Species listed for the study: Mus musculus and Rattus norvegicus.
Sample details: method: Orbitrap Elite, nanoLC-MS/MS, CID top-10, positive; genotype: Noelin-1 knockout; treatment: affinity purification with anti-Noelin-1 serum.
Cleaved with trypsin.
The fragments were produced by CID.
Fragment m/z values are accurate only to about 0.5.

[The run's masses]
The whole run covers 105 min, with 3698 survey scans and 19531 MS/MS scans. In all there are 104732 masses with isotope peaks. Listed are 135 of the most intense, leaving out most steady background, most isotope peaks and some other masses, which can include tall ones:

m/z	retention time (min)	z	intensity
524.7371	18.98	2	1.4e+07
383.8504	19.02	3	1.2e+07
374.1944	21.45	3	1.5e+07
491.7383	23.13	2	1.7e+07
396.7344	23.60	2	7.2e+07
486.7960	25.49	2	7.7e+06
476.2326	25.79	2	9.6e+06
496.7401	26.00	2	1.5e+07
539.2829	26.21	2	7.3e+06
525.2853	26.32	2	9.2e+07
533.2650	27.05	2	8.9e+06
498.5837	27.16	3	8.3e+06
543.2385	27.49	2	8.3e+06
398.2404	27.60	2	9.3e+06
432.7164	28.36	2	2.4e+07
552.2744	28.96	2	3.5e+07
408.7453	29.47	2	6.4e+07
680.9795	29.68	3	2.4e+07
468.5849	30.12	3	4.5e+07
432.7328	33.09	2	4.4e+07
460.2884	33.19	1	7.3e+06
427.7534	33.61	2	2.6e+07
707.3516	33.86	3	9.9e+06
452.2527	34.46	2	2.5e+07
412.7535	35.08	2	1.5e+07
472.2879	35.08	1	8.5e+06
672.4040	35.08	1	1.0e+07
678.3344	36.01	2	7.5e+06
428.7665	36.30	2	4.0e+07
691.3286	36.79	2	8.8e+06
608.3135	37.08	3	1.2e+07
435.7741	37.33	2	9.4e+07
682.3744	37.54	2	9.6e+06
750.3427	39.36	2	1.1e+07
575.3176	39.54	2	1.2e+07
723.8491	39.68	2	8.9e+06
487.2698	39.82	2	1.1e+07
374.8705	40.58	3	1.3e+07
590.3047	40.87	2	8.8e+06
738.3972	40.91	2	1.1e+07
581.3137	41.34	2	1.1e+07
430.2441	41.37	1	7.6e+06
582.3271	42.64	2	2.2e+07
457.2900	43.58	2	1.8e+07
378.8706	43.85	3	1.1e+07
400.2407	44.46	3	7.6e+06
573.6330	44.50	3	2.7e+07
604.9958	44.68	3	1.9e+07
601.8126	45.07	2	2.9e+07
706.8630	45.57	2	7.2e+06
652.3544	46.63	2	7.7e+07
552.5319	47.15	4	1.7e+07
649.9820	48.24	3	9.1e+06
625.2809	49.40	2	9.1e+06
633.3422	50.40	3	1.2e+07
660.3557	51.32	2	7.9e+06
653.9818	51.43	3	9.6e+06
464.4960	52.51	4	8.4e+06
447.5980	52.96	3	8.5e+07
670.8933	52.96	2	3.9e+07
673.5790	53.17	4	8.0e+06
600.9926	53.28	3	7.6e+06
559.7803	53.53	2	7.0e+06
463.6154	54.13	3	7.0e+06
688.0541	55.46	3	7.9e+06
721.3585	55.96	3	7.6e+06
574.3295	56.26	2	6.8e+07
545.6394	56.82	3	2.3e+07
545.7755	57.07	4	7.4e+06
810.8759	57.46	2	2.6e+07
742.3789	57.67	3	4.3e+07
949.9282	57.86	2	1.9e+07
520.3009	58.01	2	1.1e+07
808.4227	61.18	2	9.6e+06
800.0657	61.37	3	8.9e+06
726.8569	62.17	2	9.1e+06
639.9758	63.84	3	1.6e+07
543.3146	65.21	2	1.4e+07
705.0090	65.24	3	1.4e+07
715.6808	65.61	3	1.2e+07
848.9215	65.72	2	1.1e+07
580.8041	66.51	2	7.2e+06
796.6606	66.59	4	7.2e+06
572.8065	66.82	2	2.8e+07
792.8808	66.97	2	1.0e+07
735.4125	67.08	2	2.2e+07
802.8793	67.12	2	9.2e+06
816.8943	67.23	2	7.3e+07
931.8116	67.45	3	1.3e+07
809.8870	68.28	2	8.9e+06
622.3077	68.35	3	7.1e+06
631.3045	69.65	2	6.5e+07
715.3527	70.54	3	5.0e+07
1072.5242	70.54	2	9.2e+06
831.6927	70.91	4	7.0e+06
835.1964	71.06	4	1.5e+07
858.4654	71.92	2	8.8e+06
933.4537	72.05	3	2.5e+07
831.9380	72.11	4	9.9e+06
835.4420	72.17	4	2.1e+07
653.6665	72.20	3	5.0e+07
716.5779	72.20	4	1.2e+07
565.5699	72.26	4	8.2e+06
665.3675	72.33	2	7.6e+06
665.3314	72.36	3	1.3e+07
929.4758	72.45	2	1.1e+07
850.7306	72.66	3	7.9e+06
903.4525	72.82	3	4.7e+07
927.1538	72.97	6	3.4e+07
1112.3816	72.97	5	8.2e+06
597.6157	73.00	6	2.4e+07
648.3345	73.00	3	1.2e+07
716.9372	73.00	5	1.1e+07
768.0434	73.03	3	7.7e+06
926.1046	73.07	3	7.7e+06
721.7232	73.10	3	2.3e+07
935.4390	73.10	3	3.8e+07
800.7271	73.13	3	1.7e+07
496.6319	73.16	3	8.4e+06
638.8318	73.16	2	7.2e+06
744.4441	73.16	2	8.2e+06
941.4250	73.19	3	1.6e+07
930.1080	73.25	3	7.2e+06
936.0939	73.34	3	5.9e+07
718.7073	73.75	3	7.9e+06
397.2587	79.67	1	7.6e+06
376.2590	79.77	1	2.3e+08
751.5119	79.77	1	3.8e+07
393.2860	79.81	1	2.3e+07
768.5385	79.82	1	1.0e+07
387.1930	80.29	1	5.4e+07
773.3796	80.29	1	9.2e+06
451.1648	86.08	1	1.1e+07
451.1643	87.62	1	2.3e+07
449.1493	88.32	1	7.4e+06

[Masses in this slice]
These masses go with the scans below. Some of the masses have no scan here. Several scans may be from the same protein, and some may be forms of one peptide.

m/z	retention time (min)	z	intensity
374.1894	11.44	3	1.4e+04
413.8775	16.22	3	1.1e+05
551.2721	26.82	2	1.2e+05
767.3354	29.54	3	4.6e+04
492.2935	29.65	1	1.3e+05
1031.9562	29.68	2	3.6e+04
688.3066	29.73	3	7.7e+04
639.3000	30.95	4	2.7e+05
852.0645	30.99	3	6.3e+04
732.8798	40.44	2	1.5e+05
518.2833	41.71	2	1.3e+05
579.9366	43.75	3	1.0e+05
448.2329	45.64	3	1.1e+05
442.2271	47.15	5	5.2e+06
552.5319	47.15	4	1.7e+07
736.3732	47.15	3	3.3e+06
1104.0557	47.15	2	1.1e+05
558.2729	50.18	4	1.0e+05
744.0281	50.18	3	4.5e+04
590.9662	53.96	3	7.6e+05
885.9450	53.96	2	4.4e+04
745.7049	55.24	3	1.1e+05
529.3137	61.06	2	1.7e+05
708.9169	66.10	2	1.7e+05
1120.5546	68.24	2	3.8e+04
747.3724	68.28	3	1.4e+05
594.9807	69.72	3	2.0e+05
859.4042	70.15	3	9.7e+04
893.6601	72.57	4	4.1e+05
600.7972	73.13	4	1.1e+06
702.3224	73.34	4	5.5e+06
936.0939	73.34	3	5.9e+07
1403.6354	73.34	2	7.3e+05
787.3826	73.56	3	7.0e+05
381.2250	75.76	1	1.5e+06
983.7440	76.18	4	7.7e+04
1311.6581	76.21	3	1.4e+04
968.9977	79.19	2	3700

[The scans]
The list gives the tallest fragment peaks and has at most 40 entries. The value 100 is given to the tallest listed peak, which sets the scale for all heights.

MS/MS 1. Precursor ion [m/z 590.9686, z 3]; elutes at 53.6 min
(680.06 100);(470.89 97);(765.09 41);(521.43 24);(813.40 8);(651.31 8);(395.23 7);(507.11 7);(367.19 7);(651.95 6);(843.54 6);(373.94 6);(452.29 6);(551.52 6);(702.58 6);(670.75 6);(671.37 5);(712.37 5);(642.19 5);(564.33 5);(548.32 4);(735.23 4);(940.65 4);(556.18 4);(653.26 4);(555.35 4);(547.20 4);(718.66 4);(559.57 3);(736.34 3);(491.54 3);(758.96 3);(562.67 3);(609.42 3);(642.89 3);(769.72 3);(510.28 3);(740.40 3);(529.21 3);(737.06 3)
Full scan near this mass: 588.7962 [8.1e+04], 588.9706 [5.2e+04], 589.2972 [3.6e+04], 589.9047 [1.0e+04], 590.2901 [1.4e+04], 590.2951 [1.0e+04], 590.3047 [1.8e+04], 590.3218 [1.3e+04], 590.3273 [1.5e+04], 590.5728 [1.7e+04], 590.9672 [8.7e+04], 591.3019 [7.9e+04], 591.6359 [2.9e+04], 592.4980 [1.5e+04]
Labelled peaks:
- 609.42: y5+
- 843.54: y7+
- 470.89: y8++
- 521.43: y9++
- 651.31: y11++
- 680.06: y12++
- 765.09: y14++
- 395.23: b4-H2O+
- 452.29: b5-H2O+
- 712.37: b7-H2O+
- 813.40: b8-H2O+
Proposed peptide: ELGLGEMTPPHGTLYR
Estimated confidence: confident
Also possible: none found

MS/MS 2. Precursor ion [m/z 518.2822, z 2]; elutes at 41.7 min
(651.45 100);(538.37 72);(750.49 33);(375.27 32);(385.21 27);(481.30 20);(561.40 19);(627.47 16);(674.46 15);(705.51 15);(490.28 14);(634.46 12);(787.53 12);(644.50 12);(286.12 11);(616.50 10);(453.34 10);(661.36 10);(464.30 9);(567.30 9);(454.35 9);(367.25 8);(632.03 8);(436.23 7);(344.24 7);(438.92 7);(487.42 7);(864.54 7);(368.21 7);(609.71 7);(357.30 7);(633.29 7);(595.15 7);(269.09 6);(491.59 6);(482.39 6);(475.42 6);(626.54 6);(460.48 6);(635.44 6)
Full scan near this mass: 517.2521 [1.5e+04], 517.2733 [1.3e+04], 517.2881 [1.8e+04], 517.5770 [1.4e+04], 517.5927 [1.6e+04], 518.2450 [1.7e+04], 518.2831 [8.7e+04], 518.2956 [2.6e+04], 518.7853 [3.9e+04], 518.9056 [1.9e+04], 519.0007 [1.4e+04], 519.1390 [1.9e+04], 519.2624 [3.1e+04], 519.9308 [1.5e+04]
Labelled peaks:
- 375.27: y3+
- 538.37: y4+
- 651.45: y5+
- 750.49: y6+
- 864.54: y7+
- 286.12: b3+
- 385.21: b4+
- 661.36: b6+
- 634.46: y5-NH3+
- 269.09: b3-NH3+
- 481.30: b5-NH3+
- 482.39: b5-NH3+ iso1
- 635.44: y5-NH3+ iso1
Proposed peptide: NGNVLYSIR
Estimated confidence: confident
Also possible: none found

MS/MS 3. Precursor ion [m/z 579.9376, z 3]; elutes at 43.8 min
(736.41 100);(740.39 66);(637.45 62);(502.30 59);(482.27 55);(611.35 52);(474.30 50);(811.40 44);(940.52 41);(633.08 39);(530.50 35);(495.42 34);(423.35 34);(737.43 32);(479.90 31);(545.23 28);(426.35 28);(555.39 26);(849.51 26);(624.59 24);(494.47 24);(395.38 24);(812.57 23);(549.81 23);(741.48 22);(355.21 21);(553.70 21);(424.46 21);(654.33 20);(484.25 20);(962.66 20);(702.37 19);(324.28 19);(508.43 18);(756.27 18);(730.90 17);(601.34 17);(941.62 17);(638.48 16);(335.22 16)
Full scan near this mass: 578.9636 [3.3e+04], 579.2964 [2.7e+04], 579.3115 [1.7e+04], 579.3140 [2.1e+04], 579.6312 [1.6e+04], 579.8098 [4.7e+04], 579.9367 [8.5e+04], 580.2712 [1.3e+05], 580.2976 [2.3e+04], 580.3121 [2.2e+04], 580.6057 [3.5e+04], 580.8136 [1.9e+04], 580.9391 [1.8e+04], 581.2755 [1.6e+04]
Labelled peaks:
- 335.22: y2+
- 482.27: y3+
- 611.35: y4+
- 740.39: y5+
- 811.40: y6+
- 940.52: y7+
- 633.08: y10++
- 756.27: y12++
- 474.30: b4+
- 702.37: b12++
- 555.39: b5-H2O+ or b10-H2O++
- 741.48: y5+ iso1
- 812.57: y6+ iso1
- 941.62: y7+ iso1
Proposed peptide: VKDMVPQEAEEFC(cam)R
Estimated confidence: confident
Also possible: none found

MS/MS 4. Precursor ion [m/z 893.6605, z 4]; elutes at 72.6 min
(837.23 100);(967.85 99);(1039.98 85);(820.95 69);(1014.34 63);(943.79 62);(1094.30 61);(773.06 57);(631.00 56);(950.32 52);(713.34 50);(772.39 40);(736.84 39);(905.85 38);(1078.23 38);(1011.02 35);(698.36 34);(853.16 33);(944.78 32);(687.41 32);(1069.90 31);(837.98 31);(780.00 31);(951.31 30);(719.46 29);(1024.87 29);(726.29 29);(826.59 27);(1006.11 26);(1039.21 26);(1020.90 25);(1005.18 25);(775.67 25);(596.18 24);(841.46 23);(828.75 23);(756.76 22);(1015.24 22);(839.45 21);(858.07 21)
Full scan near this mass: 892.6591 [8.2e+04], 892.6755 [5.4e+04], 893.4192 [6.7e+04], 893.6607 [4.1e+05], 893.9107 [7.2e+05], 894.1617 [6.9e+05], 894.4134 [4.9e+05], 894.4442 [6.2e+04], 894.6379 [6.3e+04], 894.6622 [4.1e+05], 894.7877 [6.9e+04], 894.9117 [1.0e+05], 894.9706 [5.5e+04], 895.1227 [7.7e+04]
Labelled peaks:
- 698.36: y6+
- 826.59: y7+
- 596.18: y15+++
- 1014.34: y17++
- 1078.23: y18++
- 756.76: y19+++
- 1006.11: b17-H2O++
- 950.32: y16++ or b16++
Proposed peptide: EYYSEADASHC(triox)IQQILEAVLHC(cam)HQMGVVHR
Estimated confidence: leaning
Also possible: none found

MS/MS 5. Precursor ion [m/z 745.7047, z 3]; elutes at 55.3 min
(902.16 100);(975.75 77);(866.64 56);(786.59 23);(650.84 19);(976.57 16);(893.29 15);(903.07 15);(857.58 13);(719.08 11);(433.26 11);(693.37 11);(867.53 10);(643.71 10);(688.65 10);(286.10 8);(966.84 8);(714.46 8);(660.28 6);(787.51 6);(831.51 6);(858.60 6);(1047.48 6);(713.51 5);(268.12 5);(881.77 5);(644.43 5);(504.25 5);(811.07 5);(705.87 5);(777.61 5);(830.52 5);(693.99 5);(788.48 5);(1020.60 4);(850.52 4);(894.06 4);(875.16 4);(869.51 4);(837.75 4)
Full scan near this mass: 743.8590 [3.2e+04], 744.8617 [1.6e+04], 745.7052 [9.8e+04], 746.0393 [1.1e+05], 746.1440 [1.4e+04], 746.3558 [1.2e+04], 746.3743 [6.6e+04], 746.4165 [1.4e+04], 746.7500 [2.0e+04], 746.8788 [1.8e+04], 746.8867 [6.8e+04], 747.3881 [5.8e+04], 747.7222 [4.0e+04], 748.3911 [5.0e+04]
Labelled peaks:
- 713.51: y6+
- 1020.60: y9+
- 643.71: y11++
- 786.59: y14++
- 866.64: y15++
- 902.16: y16++
- 975.75: y17++
- 650.84: y17+++
- 688.65: y18+++
- 286.10: b3+
- 433.26: b4+
- 504.25: b5+
- 777.61: y14-H2O++
- 857.58: y15-H2O++
- 268.12: b3-H2O+
- 693.37: y12++ or b13++
- 893.29: y16-H2O++ or y16-NH3++
- 966.84: y17-H2O++ or y17-NH3++
Proposed peptide: (fo)-GSLFAC(cam)SVVHEGLHNHLTTK
Estimated confidence: doubtful
Also possible: none found

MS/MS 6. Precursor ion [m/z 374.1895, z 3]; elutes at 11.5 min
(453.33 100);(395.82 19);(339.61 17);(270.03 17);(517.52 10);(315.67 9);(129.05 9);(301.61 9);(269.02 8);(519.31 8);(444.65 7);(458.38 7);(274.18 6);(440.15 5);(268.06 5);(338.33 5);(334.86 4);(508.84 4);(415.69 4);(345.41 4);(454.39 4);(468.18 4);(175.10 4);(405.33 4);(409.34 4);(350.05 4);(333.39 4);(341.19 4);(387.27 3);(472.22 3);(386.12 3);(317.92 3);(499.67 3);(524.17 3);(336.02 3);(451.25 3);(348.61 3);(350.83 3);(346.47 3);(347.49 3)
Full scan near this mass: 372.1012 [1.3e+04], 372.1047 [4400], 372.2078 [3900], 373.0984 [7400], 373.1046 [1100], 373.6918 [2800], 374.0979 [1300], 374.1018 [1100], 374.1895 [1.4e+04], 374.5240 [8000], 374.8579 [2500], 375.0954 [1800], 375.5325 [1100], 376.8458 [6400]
Labelled peaks: no assignments
Proposed peptide: no peptide assigned

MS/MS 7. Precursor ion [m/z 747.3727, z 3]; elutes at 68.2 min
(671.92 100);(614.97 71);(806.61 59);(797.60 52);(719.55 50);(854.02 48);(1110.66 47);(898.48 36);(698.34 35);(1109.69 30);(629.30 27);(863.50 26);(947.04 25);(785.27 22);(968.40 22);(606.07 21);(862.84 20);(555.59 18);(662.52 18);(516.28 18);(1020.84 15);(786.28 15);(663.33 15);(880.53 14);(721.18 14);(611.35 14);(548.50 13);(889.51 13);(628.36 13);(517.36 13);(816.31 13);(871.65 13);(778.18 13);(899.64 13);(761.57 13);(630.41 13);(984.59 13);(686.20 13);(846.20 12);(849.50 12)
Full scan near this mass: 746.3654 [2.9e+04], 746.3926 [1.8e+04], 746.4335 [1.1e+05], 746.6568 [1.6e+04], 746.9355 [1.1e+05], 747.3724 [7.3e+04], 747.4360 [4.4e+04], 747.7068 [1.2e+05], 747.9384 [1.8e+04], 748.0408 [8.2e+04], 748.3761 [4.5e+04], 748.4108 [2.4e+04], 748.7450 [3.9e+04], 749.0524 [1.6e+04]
Labelled peaks:
- 968.40: y9+
- 614.97: y11++
- 671.92: y12++
- 778.18: y14++
- 806.61: y15++
- 862.84: y16++
- 1020.84: y18++
- 516.28: b4+
- 629.30: b5+
- 686.20: b6+
- 785.27: b7+
- 898.48: b8+
- 1109.69: b10+
- 555.59: b10++
- 611.35: b5-H2O+
- 880.53: b8-H2O+
- 797.60: y7+ or y15-H2O++
- 630.41: b5+ iso1
- 899.64: b8+ iso1
Proposed peptide: SLEWIGVINPYNGGTSYNQK
Estimated confidence: confident
Also possible: none found

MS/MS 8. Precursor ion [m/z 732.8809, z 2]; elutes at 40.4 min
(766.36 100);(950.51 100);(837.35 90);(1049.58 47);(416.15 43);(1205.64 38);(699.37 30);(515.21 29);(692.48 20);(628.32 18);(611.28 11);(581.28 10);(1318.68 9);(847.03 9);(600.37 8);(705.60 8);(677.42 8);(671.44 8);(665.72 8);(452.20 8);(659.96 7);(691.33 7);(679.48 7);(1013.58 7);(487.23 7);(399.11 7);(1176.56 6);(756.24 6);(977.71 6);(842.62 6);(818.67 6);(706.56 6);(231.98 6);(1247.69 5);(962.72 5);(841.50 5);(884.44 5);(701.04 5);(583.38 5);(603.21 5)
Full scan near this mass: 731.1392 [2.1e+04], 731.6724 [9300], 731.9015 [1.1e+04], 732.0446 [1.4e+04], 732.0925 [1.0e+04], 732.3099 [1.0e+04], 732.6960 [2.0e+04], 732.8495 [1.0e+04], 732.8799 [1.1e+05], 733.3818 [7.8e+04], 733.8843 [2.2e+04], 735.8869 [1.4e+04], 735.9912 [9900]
Labelled peaks: no assignments
Proposed peptide: no confident match

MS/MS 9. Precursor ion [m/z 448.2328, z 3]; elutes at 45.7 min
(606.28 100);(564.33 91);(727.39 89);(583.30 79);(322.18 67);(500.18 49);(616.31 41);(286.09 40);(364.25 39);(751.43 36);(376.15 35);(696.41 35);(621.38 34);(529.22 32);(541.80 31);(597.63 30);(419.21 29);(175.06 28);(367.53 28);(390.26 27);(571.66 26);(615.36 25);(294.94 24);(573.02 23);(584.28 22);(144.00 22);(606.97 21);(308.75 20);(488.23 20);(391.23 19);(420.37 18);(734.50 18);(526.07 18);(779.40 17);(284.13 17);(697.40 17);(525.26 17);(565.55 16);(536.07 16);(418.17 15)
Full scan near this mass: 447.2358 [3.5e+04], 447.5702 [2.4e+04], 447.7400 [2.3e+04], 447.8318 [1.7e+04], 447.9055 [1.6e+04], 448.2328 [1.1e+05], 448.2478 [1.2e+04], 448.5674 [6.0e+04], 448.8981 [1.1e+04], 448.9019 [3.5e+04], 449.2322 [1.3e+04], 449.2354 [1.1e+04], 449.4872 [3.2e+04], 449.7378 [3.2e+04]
Labelled peaks:
- 175.06: y1+
- 322.18: y2+
- 564.33: y4+
- 727.39: y5+
- 364.25: y5++
- 606.28: y9++
- 488.23: b4+
- 616.31: b5+
- 308.75: b5++
- 779.40: b6+
- 390.26: b6++
- 419.21: y6-H2O++
Proposed peptide: MKEVQYEIFR
Estimated confidence: confident
Also possible: none found

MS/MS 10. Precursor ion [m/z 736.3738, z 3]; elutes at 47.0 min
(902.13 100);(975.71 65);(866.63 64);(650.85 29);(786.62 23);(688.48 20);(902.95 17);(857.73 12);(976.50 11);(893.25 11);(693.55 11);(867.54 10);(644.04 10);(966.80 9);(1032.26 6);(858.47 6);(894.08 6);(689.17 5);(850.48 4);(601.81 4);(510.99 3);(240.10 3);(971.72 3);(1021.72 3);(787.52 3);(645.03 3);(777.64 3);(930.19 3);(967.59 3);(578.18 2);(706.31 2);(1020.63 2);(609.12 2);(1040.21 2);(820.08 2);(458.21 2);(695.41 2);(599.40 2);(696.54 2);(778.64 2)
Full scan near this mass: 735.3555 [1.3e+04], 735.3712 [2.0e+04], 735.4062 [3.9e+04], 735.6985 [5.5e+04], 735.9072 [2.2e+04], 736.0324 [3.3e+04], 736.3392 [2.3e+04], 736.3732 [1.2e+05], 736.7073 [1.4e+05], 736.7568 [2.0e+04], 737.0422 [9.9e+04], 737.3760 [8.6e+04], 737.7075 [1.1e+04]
Labelled peaks:
- 599.40: y5+
- 850.48: y7+
- 1020.63: y9+
- 510.99: y9++
- 644.04: y11++
- 693.55: y12++
- 786.62: y14++
- 866.63: y15++
- 902.13: y16++
- 601.81: y16+++
- 975.71: y17++
- 650.85: y17+++
- 1032.26: y18++
- 688.48: y18+++
- 930.19: b17++
- 240.10: b3-H2O+
- 458.21: b5-H2O+
- 857.73: y15-H2O++ or y15-NH3++
- 966.80: y17-H2O++ or y17-NH3++
Proposed peptide: GSLFAC(cam)SVVHEGLHNHLTTK
Estimated confidence: confident
Also possible: none found

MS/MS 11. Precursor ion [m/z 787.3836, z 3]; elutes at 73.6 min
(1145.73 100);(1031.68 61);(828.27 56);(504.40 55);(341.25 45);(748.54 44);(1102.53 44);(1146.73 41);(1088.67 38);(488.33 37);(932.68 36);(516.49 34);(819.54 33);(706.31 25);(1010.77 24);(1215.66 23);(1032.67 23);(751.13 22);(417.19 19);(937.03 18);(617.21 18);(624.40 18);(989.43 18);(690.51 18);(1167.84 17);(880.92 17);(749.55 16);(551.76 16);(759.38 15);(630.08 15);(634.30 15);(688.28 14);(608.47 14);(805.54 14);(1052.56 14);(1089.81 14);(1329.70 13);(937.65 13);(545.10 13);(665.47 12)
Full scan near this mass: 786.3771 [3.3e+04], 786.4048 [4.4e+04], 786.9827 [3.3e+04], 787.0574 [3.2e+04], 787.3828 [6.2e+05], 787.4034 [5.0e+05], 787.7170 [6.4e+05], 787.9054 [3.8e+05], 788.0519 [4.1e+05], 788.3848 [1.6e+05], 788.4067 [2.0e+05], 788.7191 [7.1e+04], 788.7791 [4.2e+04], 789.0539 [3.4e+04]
Labelled peaks:
- 341.25: y3+
- 488.33: y4+
- 748.54: y6+
- 1031.68: y9+
- 516.49: y9++
- 1088.67: y10+
- 545.10: y10++
- 1145.73: y11+
- 630.08: y12++
- 828.27: y16++
- 706.31: b6+
- 989.43: b9+
- 1102.53: b10+
- 551.76: b10++
- 1215.66: b11+
- 608.47: b11++
- 1329.70: b13+
- 665.47: b13++
- 937.03: b18++
- 1010.77: b19++
- 617.21: b5-H2O+
- 688.28: b6-H2O+
- 759.38: b7-H2O+
- 749.55: y6+ iso1
- 1032.67: y9+ iso1
- 1089.81: y10+ iso1
- 1146.73: y11+ iso1
Proposed peptide: EC(cam)PPC(triox)AAPDLLGGPSVFIFPPK
Estimated confidence: doubtful
Also possible: none found

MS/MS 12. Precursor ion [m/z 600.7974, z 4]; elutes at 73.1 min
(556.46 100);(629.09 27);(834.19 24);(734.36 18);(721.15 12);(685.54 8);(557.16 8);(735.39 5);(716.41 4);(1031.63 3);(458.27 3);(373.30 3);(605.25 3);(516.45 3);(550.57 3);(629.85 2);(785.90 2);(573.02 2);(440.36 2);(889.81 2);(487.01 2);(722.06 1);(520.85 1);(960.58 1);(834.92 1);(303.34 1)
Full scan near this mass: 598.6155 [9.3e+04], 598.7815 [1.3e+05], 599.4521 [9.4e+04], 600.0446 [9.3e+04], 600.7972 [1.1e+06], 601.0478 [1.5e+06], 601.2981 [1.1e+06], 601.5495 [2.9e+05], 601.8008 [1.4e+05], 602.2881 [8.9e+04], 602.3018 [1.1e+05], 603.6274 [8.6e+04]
Labelled peaks:
- 629.09: y11++
- 685.54: y12++
- 721.15: y13++
- 834.19: y15++
- 556.46: y15+++
- 458.27: b5+
- 605.25: b6+
- 734.36: b7+
- 1031.63: b10+
- 516.45: b10++
- 557.16: y4-NH3+
- 716.41: b7-H2O+
- 735.39: b7+ iso1
Proposed peptide: PGMTAFEPEALGNLVEGLDFHR
Estimated confidence: fairly confident
Also possible: none found

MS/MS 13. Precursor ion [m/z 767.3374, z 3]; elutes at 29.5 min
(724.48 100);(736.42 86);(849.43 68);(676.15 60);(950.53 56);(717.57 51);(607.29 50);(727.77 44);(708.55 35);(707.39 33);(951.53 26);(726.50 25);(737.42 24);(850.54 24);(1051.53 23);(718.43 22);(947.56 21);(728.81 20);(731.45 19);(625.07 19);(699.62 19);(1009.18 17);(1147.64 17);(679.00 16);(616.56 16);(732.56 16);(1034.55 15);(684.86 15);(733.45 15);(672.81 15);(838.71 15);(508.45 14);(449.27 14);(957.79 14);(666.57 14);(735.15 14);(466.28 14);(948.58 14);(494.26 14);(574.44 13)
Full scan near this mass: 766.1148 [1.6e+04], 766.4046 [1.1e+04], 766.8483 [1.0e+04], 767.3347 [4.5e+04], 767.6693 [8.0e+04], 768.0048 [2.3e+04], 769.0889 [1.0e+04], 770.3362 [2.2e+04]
Labelled peaks:
- 607.29: y5+
- 736.42: y6+
- 849.43: y7+
- 950.53: y8+
- 1051.53: y9+
- 957.79: y17++
- 731.45: b7+
- 947.56: b9+
- 1034.55: b10+
- 676.15: b13++
- 726.50: b14++
- 1147.64: y10-H2O+
- 574.44: y10-H2O++
- 616.56: b12-H2O++
- 717.57: b14-H2O++
- 625.07: y11-H2O++ or b12++
- 737.42: y6+ iso1
- 850.54: y7+ iso1
- 948.58: b9+ iso1
- 951.53: y8+ iso1
Proposed peptide: N(deam)DGVKESSESTNTTIEDEDTK
Estimated confidence: leaning
Also possible: NDGVKESSESTN(deam)TTIEDEDTK [doubtful]
Same sequence; the site is what is uncertain.

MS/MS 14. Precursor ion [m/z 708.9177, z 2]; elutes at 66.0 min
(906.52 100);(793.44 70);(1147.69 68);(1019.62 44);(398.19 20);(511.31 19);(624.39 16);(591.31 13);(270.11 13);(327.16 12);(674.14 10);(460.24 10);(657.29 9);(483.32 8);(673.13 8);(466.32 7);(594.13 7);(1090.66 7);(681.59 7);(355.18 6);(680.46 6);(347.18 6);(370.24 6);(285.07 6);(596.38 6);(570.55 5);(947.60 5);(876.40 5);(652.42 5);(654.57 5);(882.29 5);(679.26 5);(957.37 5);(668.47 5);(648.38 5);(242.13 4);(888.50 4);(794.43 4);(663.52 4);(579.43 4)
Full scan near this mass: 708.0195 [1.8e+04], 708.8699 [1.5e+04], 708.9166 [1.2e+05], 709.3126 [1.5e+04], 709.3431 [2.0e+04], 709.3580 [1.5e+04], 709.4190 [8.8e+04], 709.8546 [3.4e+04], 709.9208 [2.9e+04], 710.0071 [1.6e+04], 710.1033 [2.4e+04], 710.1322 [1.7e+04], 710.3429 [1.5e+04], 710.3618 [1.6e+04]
Labelled peaks:
- 347.18: y3+
- 460.24: y4+
- 591.31: y5+
- 793.44: y7+
- 906.52: y8+
- 1019.62: y9+
- 1090.66: y10+
- 1147.69: y11+
- 270.11: b2+
- 327.16: b3+
- 398.19: b4+
- 511.31: b5+
- 624.39: b6+
- 888.50: y8-H2O+
- 242.13: a2+
- 370.24: a4+
- 483.32: a5+
- 596.38: a6+
- 794.43: y7+ iso1
Proposed peptide: (fo)-LKGAILTTMLATR
Estimated confidence: leaning
Also possible: LK(fo)GAILTTMLATR [doubtful]
Same sequence; the site is what is uncertain.

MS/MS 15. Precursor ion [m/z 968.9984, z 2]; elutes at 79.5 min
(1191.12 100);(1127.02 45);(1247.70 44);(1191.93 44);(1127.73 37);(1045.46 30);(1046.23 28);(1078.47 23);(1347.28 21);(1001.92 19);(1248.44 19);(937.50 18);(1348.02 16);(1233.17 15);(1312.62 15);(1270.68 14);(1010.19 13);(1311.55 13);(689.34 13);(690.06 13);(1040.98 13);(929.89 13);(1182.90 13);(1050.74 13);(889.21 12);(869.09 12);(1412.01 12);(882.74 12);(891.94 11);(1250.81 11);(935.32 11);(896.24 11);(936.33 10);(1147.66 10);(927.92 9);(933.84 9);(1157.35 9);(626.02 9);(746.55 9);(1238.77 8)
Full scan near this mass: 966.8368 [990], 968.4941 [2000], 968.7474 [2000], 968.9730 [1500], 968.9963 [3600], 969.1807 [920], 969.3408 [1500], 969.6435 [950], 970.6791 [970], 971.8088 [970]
Labelled peaks: no assignments
Proposed peptide: unassigned

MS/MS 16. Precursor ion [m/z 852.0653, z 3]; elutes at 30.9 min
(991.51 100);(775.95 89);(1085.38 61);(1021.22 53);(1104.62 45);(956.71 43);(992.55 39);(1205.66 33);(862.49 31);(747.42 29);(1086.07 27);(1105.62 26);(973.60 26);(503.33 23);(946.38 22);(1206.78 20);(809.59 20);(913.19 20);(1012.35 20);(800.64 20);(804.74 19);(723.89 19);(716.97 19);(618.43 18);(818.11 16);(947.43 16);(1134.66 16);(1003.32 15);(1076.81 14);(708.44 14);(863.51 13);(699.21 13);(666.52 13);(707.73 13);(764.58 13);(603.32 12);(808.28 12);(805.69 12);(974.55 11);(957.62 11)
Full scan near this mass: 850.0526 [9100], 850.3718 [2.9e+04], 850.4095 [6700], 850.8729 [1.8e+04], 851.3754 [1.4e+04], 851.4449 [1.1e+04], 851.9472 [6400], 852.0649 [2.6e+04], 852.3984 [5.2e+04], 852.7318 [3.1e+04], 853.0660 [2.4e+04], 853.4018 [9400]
Labelled peaks:
- 503.33: y4+
- 618.43: y5+
- 747.42: y6+
- 862.49: y7+
- 991.51: y8+
- 1104.62: y9+
- 1205.66: y10+
- 913.19: y16++
- 956.71: y17++
- 1021.22: y18++
- 1085.38: y19++
- 723.89: y19+++
- 775.95: y21+++
- 946.38: b9+
- 666.52: b13-H2O++
- 716.97: b14-H2O++
- 1134.66: y20++ or b11+
- 863.51: y7+ iso1
- 947.43: b9+ iso1
- 992.55: y8+ iso1
- 1105.62: y9+ iso1
- 1206.78: y10+ iso1
Proposed peptide: NDGVKESSESTNTTIEDEDTKVR
Estimated confidence: confident
Also possible: none found

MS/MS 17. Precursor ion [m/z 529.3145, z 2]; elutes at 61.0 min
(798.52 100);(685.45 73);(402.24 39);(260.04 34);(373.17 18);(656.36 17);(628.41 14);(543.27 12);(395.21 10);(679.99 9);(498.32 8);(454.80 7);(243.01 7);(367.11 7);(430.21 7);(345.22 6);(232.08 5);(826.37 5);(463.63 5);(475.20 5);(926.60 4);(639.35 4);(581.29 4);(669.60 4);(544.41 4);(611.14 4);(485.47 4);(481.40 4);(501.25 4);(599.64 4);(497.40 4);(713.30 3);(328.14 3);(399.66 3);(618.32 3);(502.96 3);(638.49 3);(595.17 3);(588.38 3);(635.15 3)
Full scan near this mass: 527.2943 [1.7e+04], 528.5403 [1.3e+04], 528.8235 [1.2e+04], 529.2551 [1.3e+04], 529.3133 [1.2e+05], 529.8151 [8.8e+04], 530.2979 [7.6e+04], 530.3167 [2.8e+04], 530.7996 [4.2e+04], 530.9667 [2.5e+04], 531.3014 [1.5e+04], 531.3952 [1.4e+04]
Labelled peaks:
- 402.24: y3+
- 628.41: y5+
- 685.45: y6+
- 798.52: y7+
- 926.60: y8+
- 260.04: b2+
- 373.17: b3+
- 430.21: b4+
- 543.27: b5+
- 656.36: b6+
- 498.32: y4-NH3+
- 243.01: b2-NH3+
- 638.49: b6-H2O+
- 639.35: b6-NH3+
- 232.08: a2+
- 345.22: a3+
- 544.41: b5+ iso1
Proposed peptide: MQLGLIVQR
Estimated confidence: confident
Also possible: none found

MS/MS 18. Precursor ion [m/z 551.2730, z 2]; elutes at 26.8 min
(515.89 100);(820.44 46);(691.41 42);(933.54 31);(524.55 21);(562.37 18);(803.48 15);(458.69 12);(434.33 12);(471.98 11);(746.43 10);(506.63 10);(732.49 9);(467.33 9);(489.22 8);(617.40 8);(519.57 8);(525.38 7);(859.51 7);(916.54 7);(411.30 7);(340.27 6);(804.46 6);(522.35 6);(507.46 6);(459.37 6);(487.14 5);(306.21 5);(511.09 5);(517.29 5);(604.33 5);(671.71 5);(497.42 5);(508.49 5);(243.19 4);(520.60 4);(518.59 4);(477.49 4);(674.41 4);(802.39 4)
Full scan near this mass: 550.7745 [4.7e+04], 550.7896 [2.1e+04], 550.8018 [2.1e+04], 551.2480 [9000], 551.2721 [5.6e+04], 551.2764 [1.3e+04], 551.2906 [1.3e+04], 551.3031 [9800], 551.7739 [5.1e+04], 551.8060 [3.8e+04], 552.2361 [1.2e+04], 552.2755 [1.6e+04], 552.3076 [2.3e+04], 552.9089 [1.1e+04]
Labelled peaks:
- 306.21: y2+
- 434.33: y3+
- 562.37: y4+
- 691.41: y5+
- 820.44: y6+
- 933.54: y7+
- 467.33: y7++
- 515.89: y8++
- 411.30: b4+
- 674.41: y5-NH3+
- 802.39: y6-H2O+
- 803.48: y6-NH3+
- 916.54: y7-NH3+
- 522.35: b5-H2O+
- 804.46: y6-NH3+ iso1
Proposed peptide: APLEEQQMR
Estimated confidence: confident
Also possible: none found

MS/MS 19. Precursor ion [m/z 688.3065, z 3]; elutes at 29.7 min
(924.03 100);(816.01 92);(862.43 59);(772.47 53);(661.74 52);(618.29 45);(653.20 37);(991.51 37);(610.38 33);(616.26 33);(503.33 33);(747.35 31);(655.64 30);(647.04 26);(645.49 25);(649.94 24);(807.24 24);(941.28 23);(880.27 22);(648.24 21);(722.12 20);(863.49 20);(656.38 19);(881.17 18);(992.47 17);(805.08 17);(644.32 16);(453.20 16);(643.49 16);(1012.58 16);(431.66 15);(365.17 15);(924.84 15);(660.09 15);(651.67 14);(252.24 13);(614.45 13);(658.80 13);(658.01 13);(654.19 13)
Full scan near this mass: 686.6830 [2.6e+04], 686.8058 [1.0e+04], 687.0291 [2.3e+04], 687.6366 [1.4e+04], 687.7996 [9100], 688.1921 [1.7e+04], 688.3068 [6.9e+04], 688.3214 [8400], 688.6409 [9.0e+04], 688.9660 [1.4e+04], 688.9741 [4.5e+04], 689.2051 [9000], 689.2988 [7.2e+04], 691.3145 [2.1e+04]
Against scan 16, this peptide measures about 491.28 Da lighter. Recurring here: scan 16's y4+, y5+, y6+, y7+ and y8+.
Labelled peaks:
- 503.33: y4+
- 252.24: y4++
- 618.29: y5+
- 747.35: y6+
- 862.43: y7+
- 991.51: y8+
- 805.08: y14++
- 880.27: y15++
- 924.03: y16++
- 616.26: y16+++
- 658.80: b12++
- 649.94: b12-H2O++
- 863.49: y7+ iso1
- 992.47: y8+ iso1
Proposed peptide: ESSESTNTTIEDEDTKVR plus a sodium ion in place of a proton (+21.982 Da), site not determined
Estimated confidence: fairly confident
Also possible: none found

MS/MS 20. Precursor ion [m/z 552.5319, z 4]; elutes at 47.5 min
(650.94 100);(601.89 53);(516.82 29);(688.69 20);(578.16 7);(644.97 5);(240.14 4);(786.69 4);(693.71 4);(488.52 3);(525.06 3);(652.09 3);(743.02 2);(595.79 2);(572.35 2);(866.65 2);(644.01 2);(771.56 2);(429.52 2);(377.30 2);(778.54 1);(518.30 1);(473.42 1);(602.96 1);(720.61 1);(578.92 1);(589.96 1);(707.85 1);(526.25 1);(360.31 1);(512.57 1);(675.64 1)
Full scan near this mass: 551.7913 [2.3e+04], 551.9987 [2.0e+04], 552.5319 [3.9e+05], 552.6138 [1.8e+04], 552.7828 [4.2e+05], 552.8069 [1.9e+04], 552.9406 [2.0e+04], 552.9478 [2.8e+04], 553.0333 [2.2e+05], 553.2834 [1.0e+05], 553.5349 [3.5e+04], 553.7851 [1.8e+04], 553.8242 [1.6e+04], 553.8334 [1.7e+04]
Labelled peaks: no assignments
Proposed peptide: none found

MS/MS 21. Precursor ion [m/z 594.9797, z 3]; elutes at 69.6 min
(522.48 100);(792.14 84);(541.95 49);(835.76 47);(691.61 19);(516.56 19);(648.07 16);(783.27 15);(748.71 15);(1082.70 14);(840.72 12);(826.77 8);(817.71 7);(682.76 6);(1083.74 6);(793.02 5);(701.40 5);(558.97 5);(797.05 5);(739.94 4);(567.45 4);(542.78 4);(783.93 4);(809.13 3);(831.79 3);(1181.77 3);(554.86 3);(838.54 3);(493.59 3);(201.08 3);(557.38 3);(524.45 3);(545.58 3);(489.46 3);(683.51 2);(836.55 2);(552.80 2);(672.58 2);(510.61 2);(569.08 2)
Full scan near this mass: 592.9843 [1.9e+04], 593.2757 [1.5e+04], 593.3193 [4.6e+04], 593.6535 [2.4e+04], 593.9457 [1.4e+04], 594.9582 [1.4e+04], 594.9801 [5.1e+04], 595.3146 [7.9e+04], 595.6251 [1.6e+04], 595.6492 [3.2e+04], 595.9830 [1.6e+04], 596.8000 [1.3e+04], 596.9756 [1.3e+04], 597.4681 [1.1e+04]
Labelled peaks:
- 838.54: y6+
- 1181.77: y9+
- 648.07: y10++
- 691.61: y11++
- 748.71: y12++
- 792.14: y13++
- 835.76: y14++
- 201.08: b2+
- 489.46: b5+
- 522.48: y13-H2O+++
- 826.77: y14-H2O++
- 541.95: y8++ or b10++
- 783.27: y13-H2O++ or y13-NH3++
- 1082.70: y8+ or b10+
Proposed peptide: LSSNSIVPFHLYMFK
Estimated confidence: confident
Also possible: none found

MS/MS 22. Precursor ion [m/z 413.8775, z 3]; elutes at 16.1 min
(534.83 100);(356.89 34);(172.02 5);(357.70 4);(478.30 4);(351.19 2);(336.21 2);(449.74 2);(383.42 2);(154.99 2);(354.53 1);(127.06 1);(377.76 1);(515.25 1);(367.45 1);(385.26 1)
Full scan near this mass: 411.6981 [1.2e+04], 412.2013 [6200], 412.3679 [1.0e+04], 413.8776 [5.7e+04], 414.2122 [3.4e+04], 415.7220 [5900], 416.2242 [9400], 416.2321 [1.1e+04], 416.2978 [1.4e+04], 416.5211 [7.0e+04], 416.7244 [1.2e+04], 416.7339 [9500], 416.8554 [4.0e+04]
Labelled peaks: no assignments
Proposed peptide: not identified

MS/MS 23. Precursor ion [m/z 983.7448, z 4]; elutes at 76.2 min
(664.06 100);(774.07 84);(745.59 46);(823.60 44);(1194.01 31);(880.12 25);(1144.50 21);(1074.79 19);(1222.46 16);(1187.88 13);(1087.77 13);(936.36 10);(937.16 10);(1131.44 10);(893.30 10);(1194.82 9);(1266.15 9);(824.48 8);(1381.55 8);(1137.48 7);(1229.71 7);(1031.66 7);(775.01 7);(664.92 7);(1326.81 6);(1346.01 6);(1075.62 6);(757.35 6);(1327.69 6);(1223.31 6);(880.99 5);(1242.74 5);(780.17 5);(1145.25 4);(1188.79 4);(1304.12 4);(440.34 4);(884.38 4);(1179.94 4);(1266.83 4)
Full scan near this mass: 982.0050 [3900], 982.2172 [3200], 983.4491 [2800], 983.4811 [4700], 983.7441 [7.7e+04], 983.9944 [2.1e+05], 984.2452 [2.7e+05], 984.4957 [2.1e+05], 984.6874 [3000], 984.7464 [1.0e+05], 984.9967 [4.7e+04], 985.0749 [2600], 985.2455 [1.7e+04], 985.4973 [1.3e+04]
Labelled peaks:
- 440.34: y3+
- 1229.71: y9+
- 664.06: y10++
- 745.59: y11++
- 774.07: y12++
- 823.60: y13++
- 880.12: y14++
- 936.36: y15++
- 1074.79: y17++
- 1131.44: y18++
- 1187.88: y19++
- 1266.15: y21++
- 1346.01: y22++
- 1381.55: y23++
- 757.35: b7+
- 1242.74: b11+
- 893.30: b16++
- 1087.77: b19++
- 1144.50: b20++
- 1194.01: b21++
- 1222.46: b22++
Proposed peptide: DPYGKPVDLWAC(cam)GVILYILLVGYPPFWDEDQHR
Estimated confidence: fairly confident
Also possible: none found

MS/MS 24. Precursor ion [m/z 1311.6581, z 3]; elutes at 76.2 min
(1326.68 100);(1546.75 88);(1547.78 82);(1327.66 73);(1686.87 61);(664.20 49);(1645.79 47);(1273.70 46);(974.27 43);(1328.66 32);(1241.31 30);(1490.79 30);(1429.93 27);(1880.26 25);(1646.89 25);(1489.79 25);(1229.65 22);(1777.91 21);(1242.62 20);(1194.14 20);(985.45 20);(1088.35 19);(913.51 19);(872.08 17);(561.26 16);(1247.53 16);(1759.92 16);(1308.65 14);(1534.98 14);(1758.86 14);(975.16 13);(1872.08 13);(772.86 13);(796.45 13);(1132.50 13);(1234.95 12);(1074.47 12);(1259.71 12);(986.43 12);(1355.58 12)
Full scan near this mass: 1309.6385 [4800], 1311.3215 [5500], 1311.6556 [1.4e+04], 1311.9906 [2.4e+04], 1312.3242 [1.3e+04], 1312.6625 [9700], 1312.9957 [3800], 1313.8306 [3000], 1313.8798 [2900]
Labelled peaks:
- 985.45: y7+
- 1132.50: y8+
- 1229.65: y9+
- 1326.68: y10+
- 664.20: y10++
- 1489.79: y11+
- 1546.75: y12+
- 1645.79: y13+
- 1758.86: y14+
- 1872.08: y15+
- 1074.47: y17++
- 561.26: b5+
- 1242.62: b11+
- 974.27: b17++
- 1194.14: b21++
- 1308.65: y10-H2O+
- 986.43: y7+ iso1
- 1327.66: y10+ iso1
- 1547.78: y12+ iso1
- 1646.89: y13+ iso1
- 1759.92: y14+ iso1
Proposed peptide: DPYGKPVDLWAC(cam)GVILYILLVGYPPFWDEDQHR with an M+1 precursor
Estimated confidence: fairly confident
Also possible: none found

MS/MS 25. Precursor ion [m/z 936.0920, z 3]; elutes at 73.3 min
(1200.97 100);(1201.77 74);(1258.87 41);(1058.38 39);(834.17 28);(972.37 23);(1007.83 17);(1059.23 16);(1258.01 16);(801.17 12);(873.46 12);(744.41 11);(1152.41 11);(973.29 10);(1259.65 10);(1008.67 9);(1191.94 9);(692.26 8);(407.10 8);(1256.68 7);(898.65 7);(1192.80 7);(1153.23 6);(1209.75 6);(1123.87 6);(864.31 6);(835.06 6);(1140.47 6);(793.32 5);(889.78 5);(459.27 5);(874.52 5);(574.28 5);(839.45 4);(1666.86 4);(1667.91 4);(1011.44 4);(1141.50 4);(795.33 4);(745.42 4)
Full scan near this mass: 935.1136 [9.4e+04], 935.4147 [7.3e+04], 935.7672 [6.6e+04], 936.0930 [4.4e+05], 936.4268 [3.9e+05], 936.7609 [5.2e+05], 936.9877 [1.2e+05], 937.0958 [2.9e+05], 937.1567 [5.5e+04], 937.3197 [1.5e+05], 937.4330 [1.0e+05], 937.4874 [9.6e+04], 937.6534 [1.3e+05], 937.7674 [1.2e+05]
Relative to scan 12, the neutral mass is about 406.09 Da heavier. Shared peaks include scan 12's y15++. Moved by the same mass: scan 12's b5+ to 864.31 (b8+ here), b6+ to 1011.44 (b9+ here), b7+ to 1140.47 (b10+ here).
Labelled peaks:
- 459.27: y3+
- 574.28: y4+
- 744.41: y6+
- 873.46: y7+
- 1256.68: y11+
- 1666.86: y15+
- 834.17: y15++
- 898.65: y16++
- 1007.83: y18++
- 1058.38: y19++
- 1123.87: y20++
- 1152.41: y21++
- 1200.97: y22++
- 801.17: y22+++
- 1258.01: y23++
- 407.10: b3+
- 692.26: b6+
- 793.32: b7+
- 864.31: b8+
- 1011.44: b9+
- 1140.47: b10+
- 972.37: y17++ or y8+
- 1191.94: y22-H2O++ or y22-NH3++
- 745.42: y6+ iso1
- 874.52: y7+ iso1
- 1141.50: b10+ iso1
- 1667.91: y15+ iso1
Proposed peptide: MC(cam)DPGMTAFEPEALGNLVEGLDFHR
Estimated confidence: confident
Also possible: none found

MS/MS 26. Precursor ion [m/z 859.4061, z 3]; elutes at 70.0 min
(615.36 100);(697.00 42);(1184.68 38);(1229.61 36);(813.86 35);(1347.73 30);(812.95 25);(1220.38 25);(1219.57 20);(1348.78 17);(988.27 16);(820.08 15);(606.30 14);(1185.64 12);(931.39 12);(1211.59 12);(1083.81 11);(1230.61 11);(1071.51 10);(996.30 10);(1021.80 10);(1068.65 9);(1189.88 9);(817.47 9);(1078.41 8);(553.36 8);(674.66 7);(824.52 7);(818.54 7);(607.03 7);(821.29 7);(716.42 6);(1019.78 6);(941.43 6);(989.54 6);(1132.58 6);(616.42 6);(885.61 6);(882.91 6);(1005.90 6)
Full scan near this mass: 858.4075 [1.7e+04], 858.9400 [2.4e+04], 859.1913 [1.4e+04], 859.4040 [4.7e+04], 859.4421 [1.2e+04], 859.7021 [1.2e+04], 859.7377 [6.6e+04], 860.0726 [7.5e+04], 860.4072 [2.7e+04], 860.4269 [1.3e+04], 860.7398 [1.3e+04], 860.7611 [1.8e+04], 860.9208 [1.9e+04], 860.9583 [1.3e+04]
Labelled peaks:
- 553.36: y4+
- 716.42: y5+
- 817.47: y6+
- 931.39: y7+
- 1132.58: y10+
- 1229.61: y11+
- 615.36: y11++
- 697.00: y12++
- 996.30: y17++
- 885.61: b8+
- 1071.51: b10+
- 1184.68: b11+
- 1347.73: b12+
- 674.66: b12++
- 1211.59: y11-H2O+
- 606.30: y11-H2O++
- 1185.64: b11+ iso1
- 1230.61: y11+ iso1
- 1348.78: b12+ iso1
Proposed peptide: TGQGLEWIGEIYPGSGNTYYNEK
Estimated confidence: confident
Also possible: none found

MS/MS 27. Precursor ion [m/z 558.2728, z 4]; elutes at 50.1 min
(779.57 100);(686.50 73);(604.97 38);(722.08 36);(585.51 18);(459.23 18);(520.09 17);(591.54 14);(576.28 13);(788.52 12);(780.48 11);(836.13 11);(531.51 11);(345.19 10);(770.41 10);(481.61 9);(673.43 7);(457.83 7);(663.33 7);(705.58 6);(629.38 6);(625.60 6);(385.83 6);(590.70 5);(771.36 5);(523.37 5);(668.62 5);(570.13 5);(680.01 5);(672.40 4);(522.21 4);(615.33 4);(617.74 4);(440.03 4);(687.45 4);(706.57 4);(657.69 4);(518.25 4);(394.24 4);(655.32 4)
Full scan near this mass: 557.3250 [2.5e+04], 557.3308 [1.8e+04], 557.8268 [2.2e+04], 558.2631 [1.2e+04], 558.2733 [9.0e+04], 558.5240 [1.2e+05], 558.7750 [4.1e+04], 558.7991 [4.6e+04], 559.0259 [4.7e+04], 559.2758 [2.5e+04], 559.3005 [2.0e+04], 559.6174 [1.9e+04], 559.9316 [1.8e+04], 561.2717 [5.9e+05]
Labelled peaks:
- 345.19: y3+
- 459.23: y4+
- 788.52: y7+
- 585.51: y10++
- 531.51: b9++
- 604.97: b10++
- 686.50: b11++
- 722.08: b12++
- 481.61: b12+++
- 520.09: b13+++
- 836.13: b14++
- 591.54: b15+++
- 576.28: y10-H2O++
- 518.25: b5-H2O+
- 779.57: y13++ or b13++
Proposed peptide: SSHSHHLQFFYADLTNPTK
Estimated confidence: confident
Also possible: none found

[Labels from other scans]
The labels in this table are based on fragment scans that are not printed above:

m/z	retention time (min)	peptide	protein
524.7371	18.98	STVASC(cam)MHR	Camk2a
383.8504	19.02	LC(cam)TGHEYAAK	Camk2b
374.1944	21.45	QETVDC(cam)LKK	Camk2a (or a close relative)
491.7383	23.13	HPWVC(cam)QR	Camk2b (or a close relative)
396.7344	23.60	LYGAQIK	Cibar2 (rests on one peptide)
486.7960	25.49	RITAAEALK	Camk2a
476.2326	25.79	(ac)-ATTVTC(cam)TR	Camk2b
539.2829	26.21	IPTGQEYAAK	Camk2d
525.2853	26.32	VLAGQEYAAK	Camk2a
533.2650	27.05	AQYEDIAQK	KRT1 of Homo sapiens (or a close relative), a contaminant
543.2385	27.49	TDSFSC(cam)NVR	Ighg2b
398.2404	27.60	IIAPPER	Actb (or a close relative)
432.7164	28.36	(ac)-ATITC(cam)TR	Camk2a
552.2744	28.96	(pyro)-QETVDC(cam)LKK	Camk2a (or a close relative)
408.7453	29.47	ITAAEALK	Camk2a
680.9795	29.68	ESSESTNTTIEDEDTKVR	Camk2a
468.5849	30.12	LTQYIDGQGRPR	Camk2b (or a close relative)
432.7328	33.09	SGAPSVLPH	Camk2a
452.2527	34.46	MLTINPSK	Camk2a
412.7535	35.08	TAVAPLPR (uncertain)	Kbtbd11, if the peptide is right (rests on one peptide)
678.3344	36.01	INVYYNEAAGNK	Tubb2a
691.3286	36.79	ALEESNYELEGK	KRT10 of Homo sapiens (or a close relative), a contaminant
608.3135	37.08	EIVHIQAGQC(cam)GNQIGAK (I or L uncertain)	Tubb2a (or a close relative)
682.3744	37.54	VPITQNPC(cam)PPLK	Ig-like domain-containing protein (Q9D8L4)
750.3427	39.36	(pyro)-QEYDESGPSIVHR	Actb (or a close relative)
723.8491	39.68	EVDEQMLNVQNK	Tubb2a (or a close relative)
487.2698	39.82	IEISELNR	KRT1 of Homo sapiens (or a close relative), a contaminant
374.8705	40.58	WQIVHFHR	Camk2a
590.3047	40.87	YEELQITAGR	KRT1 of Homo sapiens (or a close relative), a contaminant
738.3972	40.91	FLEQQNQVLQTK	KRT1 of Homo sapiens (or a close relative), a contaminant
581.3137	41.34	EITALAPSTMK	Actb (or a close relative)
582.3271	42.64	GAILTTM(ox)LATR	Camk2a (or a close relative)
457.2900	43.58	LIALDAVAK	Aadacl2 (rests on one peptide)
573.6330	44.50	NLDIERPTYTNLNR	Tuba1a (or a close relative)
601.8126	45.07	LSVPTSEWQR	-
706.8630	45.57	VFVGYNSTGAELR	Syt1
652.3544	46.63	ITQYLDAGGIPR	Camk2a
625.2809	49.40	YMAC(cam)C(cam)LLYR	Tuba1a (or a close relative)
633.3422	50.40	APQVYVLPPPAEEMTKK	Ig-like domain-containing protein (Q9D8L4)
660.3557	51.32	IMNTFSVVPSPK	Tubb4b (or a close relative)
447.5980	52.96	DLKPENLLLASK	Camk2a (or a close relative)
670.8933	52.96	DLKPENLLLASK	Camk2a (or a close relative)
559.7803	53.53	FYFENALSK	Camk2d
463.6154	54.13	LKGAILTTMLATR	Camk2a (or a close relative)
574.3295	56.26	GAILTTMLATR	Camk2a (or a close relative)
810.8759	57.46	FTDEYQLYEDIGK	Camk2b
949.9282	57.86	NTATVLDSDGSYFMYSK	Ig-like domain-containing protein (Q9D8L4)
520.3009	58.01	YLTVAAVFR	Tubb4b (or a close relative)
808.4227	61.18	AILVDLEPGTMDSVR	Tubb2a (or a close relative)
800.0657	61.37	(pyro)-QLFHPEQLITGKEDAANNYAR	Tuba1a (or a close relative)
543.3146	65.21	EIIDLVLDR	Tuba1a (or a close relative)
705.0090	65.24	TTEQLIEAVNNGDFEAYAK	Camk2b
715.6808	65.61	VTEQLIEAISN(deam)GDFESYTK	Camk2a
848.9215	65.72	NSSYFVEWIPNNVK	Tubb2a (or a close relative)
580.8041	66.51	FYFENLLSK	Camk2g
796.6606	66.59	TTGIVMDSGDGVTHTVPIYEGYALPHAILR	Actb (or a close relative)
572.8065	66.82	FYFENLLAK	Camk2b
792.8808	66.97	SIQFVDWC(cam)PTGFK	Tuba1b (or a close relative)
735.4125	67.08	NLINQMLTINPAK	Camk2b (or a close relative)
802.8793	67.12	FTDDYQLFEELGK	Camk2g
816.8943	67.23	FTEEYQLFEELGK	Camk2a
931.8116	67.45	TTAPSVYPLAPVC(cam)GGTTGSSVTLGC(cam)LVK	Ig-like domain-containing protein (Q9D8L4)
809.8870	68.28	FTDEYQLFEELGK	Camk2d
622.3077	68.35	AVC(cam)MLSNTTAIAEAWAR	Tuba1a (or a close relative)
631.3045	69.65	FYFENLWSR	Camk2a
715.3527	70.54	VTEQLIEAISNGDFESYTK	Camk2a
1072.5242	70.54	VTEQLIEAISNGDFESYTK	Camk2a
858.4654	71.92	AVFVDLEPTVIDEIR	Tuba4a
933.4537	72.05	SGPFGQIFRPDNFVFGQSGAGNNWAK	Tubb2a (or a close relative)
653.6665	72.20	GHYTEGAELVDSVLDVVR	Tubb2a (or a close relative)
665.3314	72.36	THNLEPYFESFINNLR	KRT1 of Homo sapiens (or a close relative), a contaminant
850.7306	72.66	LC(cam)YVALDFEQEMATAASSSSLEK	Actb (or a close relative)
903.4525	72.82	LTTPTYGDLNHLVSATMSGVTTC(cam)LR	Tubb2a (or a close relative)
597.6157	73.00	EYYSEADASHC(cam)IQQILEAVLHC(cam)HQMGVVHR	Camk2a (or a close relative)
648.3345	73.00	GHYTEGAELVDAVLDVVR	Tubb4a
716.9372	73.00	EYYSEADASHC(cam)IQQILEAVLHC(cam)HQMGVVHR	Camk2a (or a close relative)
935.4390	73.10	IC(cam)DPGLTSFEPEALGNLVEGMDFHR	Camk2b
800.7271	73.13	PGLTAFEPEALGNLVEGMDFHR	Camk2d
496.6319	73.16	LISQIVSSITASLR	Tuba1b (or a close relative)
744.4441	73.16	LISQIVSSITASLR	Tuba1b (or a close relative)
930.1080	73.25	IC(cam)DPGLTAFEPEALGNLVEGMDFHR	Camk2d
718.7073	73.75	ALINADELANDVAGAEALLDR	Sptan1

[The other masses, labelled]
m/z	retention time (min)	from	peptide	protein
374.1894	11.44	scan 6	unlabelled	-
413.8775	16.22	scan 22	unlabelled	-
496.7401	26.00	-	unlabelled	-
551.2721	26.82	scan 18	APLEEQQMR	Rims1
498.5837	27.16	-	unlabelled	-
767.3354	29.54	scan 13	N(deam)DGVKESSESTNTTIEDEDTK (uncertain)	Camk2a, if the peptide is right
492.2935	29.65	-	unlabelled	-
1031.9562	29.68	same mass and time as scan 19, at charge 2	ESSESTNTTIEDEDTKVR + a sodium ion in place of a proton (+21.982 Da) (site open)	Camk2a
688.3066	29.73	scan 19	ESSESTNTTIEDEDTKVR + a sodium ion in place of a proton (+21.982 Da) (site open)	Camk2a
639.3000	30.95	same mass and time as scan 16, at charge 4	NDGVKESSESTNTTIEDEDTKVR	Camk2a
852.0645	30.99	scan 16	NDGVKESSESTNTTIEDEDTKVR	Camk2a
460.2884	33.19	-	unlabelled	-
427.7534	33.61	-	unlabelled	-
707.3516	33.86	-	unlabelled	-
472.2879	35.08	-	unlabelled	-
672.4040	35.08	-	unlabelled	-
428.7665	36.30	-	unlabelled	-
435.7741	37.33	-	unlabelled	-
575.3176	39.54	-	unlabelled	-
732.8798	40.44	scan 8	unlabelled	-
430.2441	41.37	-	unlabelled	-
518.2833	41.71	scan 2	NGNVLYSIR	Glra1 (or a close relative)
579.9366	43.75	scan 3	VKDMVPQEAEEFC(cam)R	Tenm4
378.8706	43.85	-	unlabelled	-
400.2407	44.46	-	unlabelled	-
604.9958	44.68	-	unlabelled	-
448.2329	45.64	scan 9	MKEVQYEIFR	Tenm4
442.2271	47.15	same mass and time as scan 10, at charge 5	GSLFAC(cam)SVVHEGLHNHLTTK	Ig-like domain-containing protein (Q9D8L4)
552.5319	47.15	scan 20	unlabelled	-
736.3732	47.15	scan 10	GSLFAC(cam)SVVHEGLHNHLTTK	Ig-like domain-containing protein (Q9D8L4)
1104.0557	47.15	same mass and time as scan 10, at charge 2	GSLFAC(cam)SVVHEGLHNHLTTK	Ig-like domain-containing protein (Q9D8L4)
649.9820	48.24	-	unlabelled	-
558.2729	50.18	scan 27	SSHSHHLQFFYADLTNPTK	Tenm4
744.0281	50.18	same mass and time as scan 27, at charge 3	SSHSHHLQFFYADLTNPTK	Tenm4
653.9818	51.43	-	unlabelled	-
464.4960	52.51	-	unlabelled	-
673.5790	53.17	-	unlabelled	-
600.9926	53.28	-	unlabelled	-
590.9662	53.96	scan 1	ELGLGEMTPPHGTLYR	Tenm4
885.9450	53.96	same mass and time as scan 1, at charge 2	ELGLGEMTPPHGTLYR	Tenm4
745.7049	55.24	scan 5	(fo)-GSLFAC(cam)SVVHEGLHNHLTTK (only a guess)	Ig-like domain-containing protein (Q9D8L4), if the peptide is right
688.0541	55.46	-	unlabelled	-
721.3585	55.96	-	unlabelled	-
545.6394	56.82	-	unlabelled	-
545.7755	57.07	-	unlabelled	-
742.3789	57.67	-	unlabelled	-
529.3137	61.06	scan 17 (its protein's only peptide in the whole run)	MQLGLIVQR	RCG29072 (A6HVH3) (rests on one peptide)
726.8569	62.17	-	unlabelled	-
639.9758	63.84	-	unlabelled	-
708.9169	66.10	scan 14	(fo)-LKGAILTTMLATR (site uncertain)	Camk2a (or a close relative)
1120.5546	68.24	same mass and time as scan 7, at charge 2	SLEWIGVINPYNGGTSYNQK	Ighv1-19
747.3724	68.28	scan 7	SLEWIGVINPYNGGTSYNQK	Ighv1-19
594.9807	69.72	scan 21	LSSNSIVPFHLYMFK	Tenm4
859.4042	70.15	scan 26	TGQGLEWIGEIYPGSGNTYYNEK	a variant or close relative of Ig-like domain-containing protein (Q9D8L4)
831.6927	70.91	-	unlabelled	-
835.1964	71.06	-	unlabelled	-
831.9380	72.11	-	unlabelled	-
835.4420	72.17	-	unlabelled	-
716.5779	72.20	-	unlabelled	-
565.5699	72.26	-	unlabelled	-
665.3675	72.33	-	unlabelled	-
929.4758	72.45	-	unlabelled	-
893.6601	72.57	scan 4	EYYSEADASHC(triox)IQQILEAVLHC(cam)HQMGVVHR (uncertain)	Camk2a (or a close relative), if the peptide is right
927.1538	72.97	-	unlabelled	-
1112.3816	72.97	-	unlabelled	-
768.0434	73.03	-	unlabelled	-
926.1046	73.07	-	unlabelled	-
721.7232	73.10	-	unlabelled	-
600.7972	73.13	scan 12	PGMTAFEPEALGNLVEGLDFHR	Camk2a
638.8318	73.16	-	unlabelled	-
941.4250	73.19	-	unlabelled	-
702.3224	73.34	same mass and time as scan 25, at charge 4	MC(cam)DPGMTAFEPEALGNLVEGLDFHR	Camk2a
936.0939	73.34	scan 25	MC(cam)DPGMTAFEPEALGNLVEGLDFHR	Camk2a
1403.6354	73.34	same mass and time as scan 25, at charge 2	MC(cam)DPGMTAFEPEALGNLVEGLDFHR	Camk2a
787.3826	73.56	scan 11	EC(cam)PPC(triox)AAPDLLGGPSVFIFPPK (only a guess)	Ig-like domain-containing protein (Q9D8L4), if the peptide is right
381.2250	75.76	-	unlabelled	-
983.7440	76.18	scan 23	DPYGKPVDLWAC(cam)GVILYILLVGYPPFWDEDQHR	Camk2a
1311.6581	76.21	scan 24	DPYGKPVDLWAC(cam)GVILYILLVGYPPFWDEDQHR with an M+1 precursor	Camk2a
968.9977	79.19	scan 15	unlabelled	-
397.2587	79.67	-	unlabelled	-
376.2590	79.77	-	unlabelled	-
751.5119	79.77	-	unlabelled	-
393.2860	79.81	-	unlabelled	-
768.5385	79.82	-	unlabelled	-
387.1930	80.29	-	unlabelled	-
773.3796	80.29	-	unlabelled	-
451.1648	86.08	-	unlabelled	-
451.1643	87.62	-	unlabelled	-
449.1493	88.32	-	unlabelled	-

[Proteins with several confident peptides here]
- Scans 1, 3, 9, 21 and 27: 5 peptides of Teneurin-4 (Tenm4, Q3UHK6). These scans cover residues 60-73, 82-97, 2153-2162, 2306-2324 and 2441-2455 of its 2771 residues.
- Scans 10 and 26: 2 peptides of Ig-like domain-containing protein (Q9D8L4) or of its close relatives. Scans 5 and 11 may belong here too.
- Scans 12, 14, 16, 19, 23, 24 and 25: 6 peptides of Calcium/calmodulin-dependent protein kinase type II subunit alpha (Camk2a, P11798). These scans cover residues 188-220, 299-311, 324-346 and 372-396 of its 478 residues. 1 of the peptides could also come from a close relative. Scans 4 and 13 may belong here too.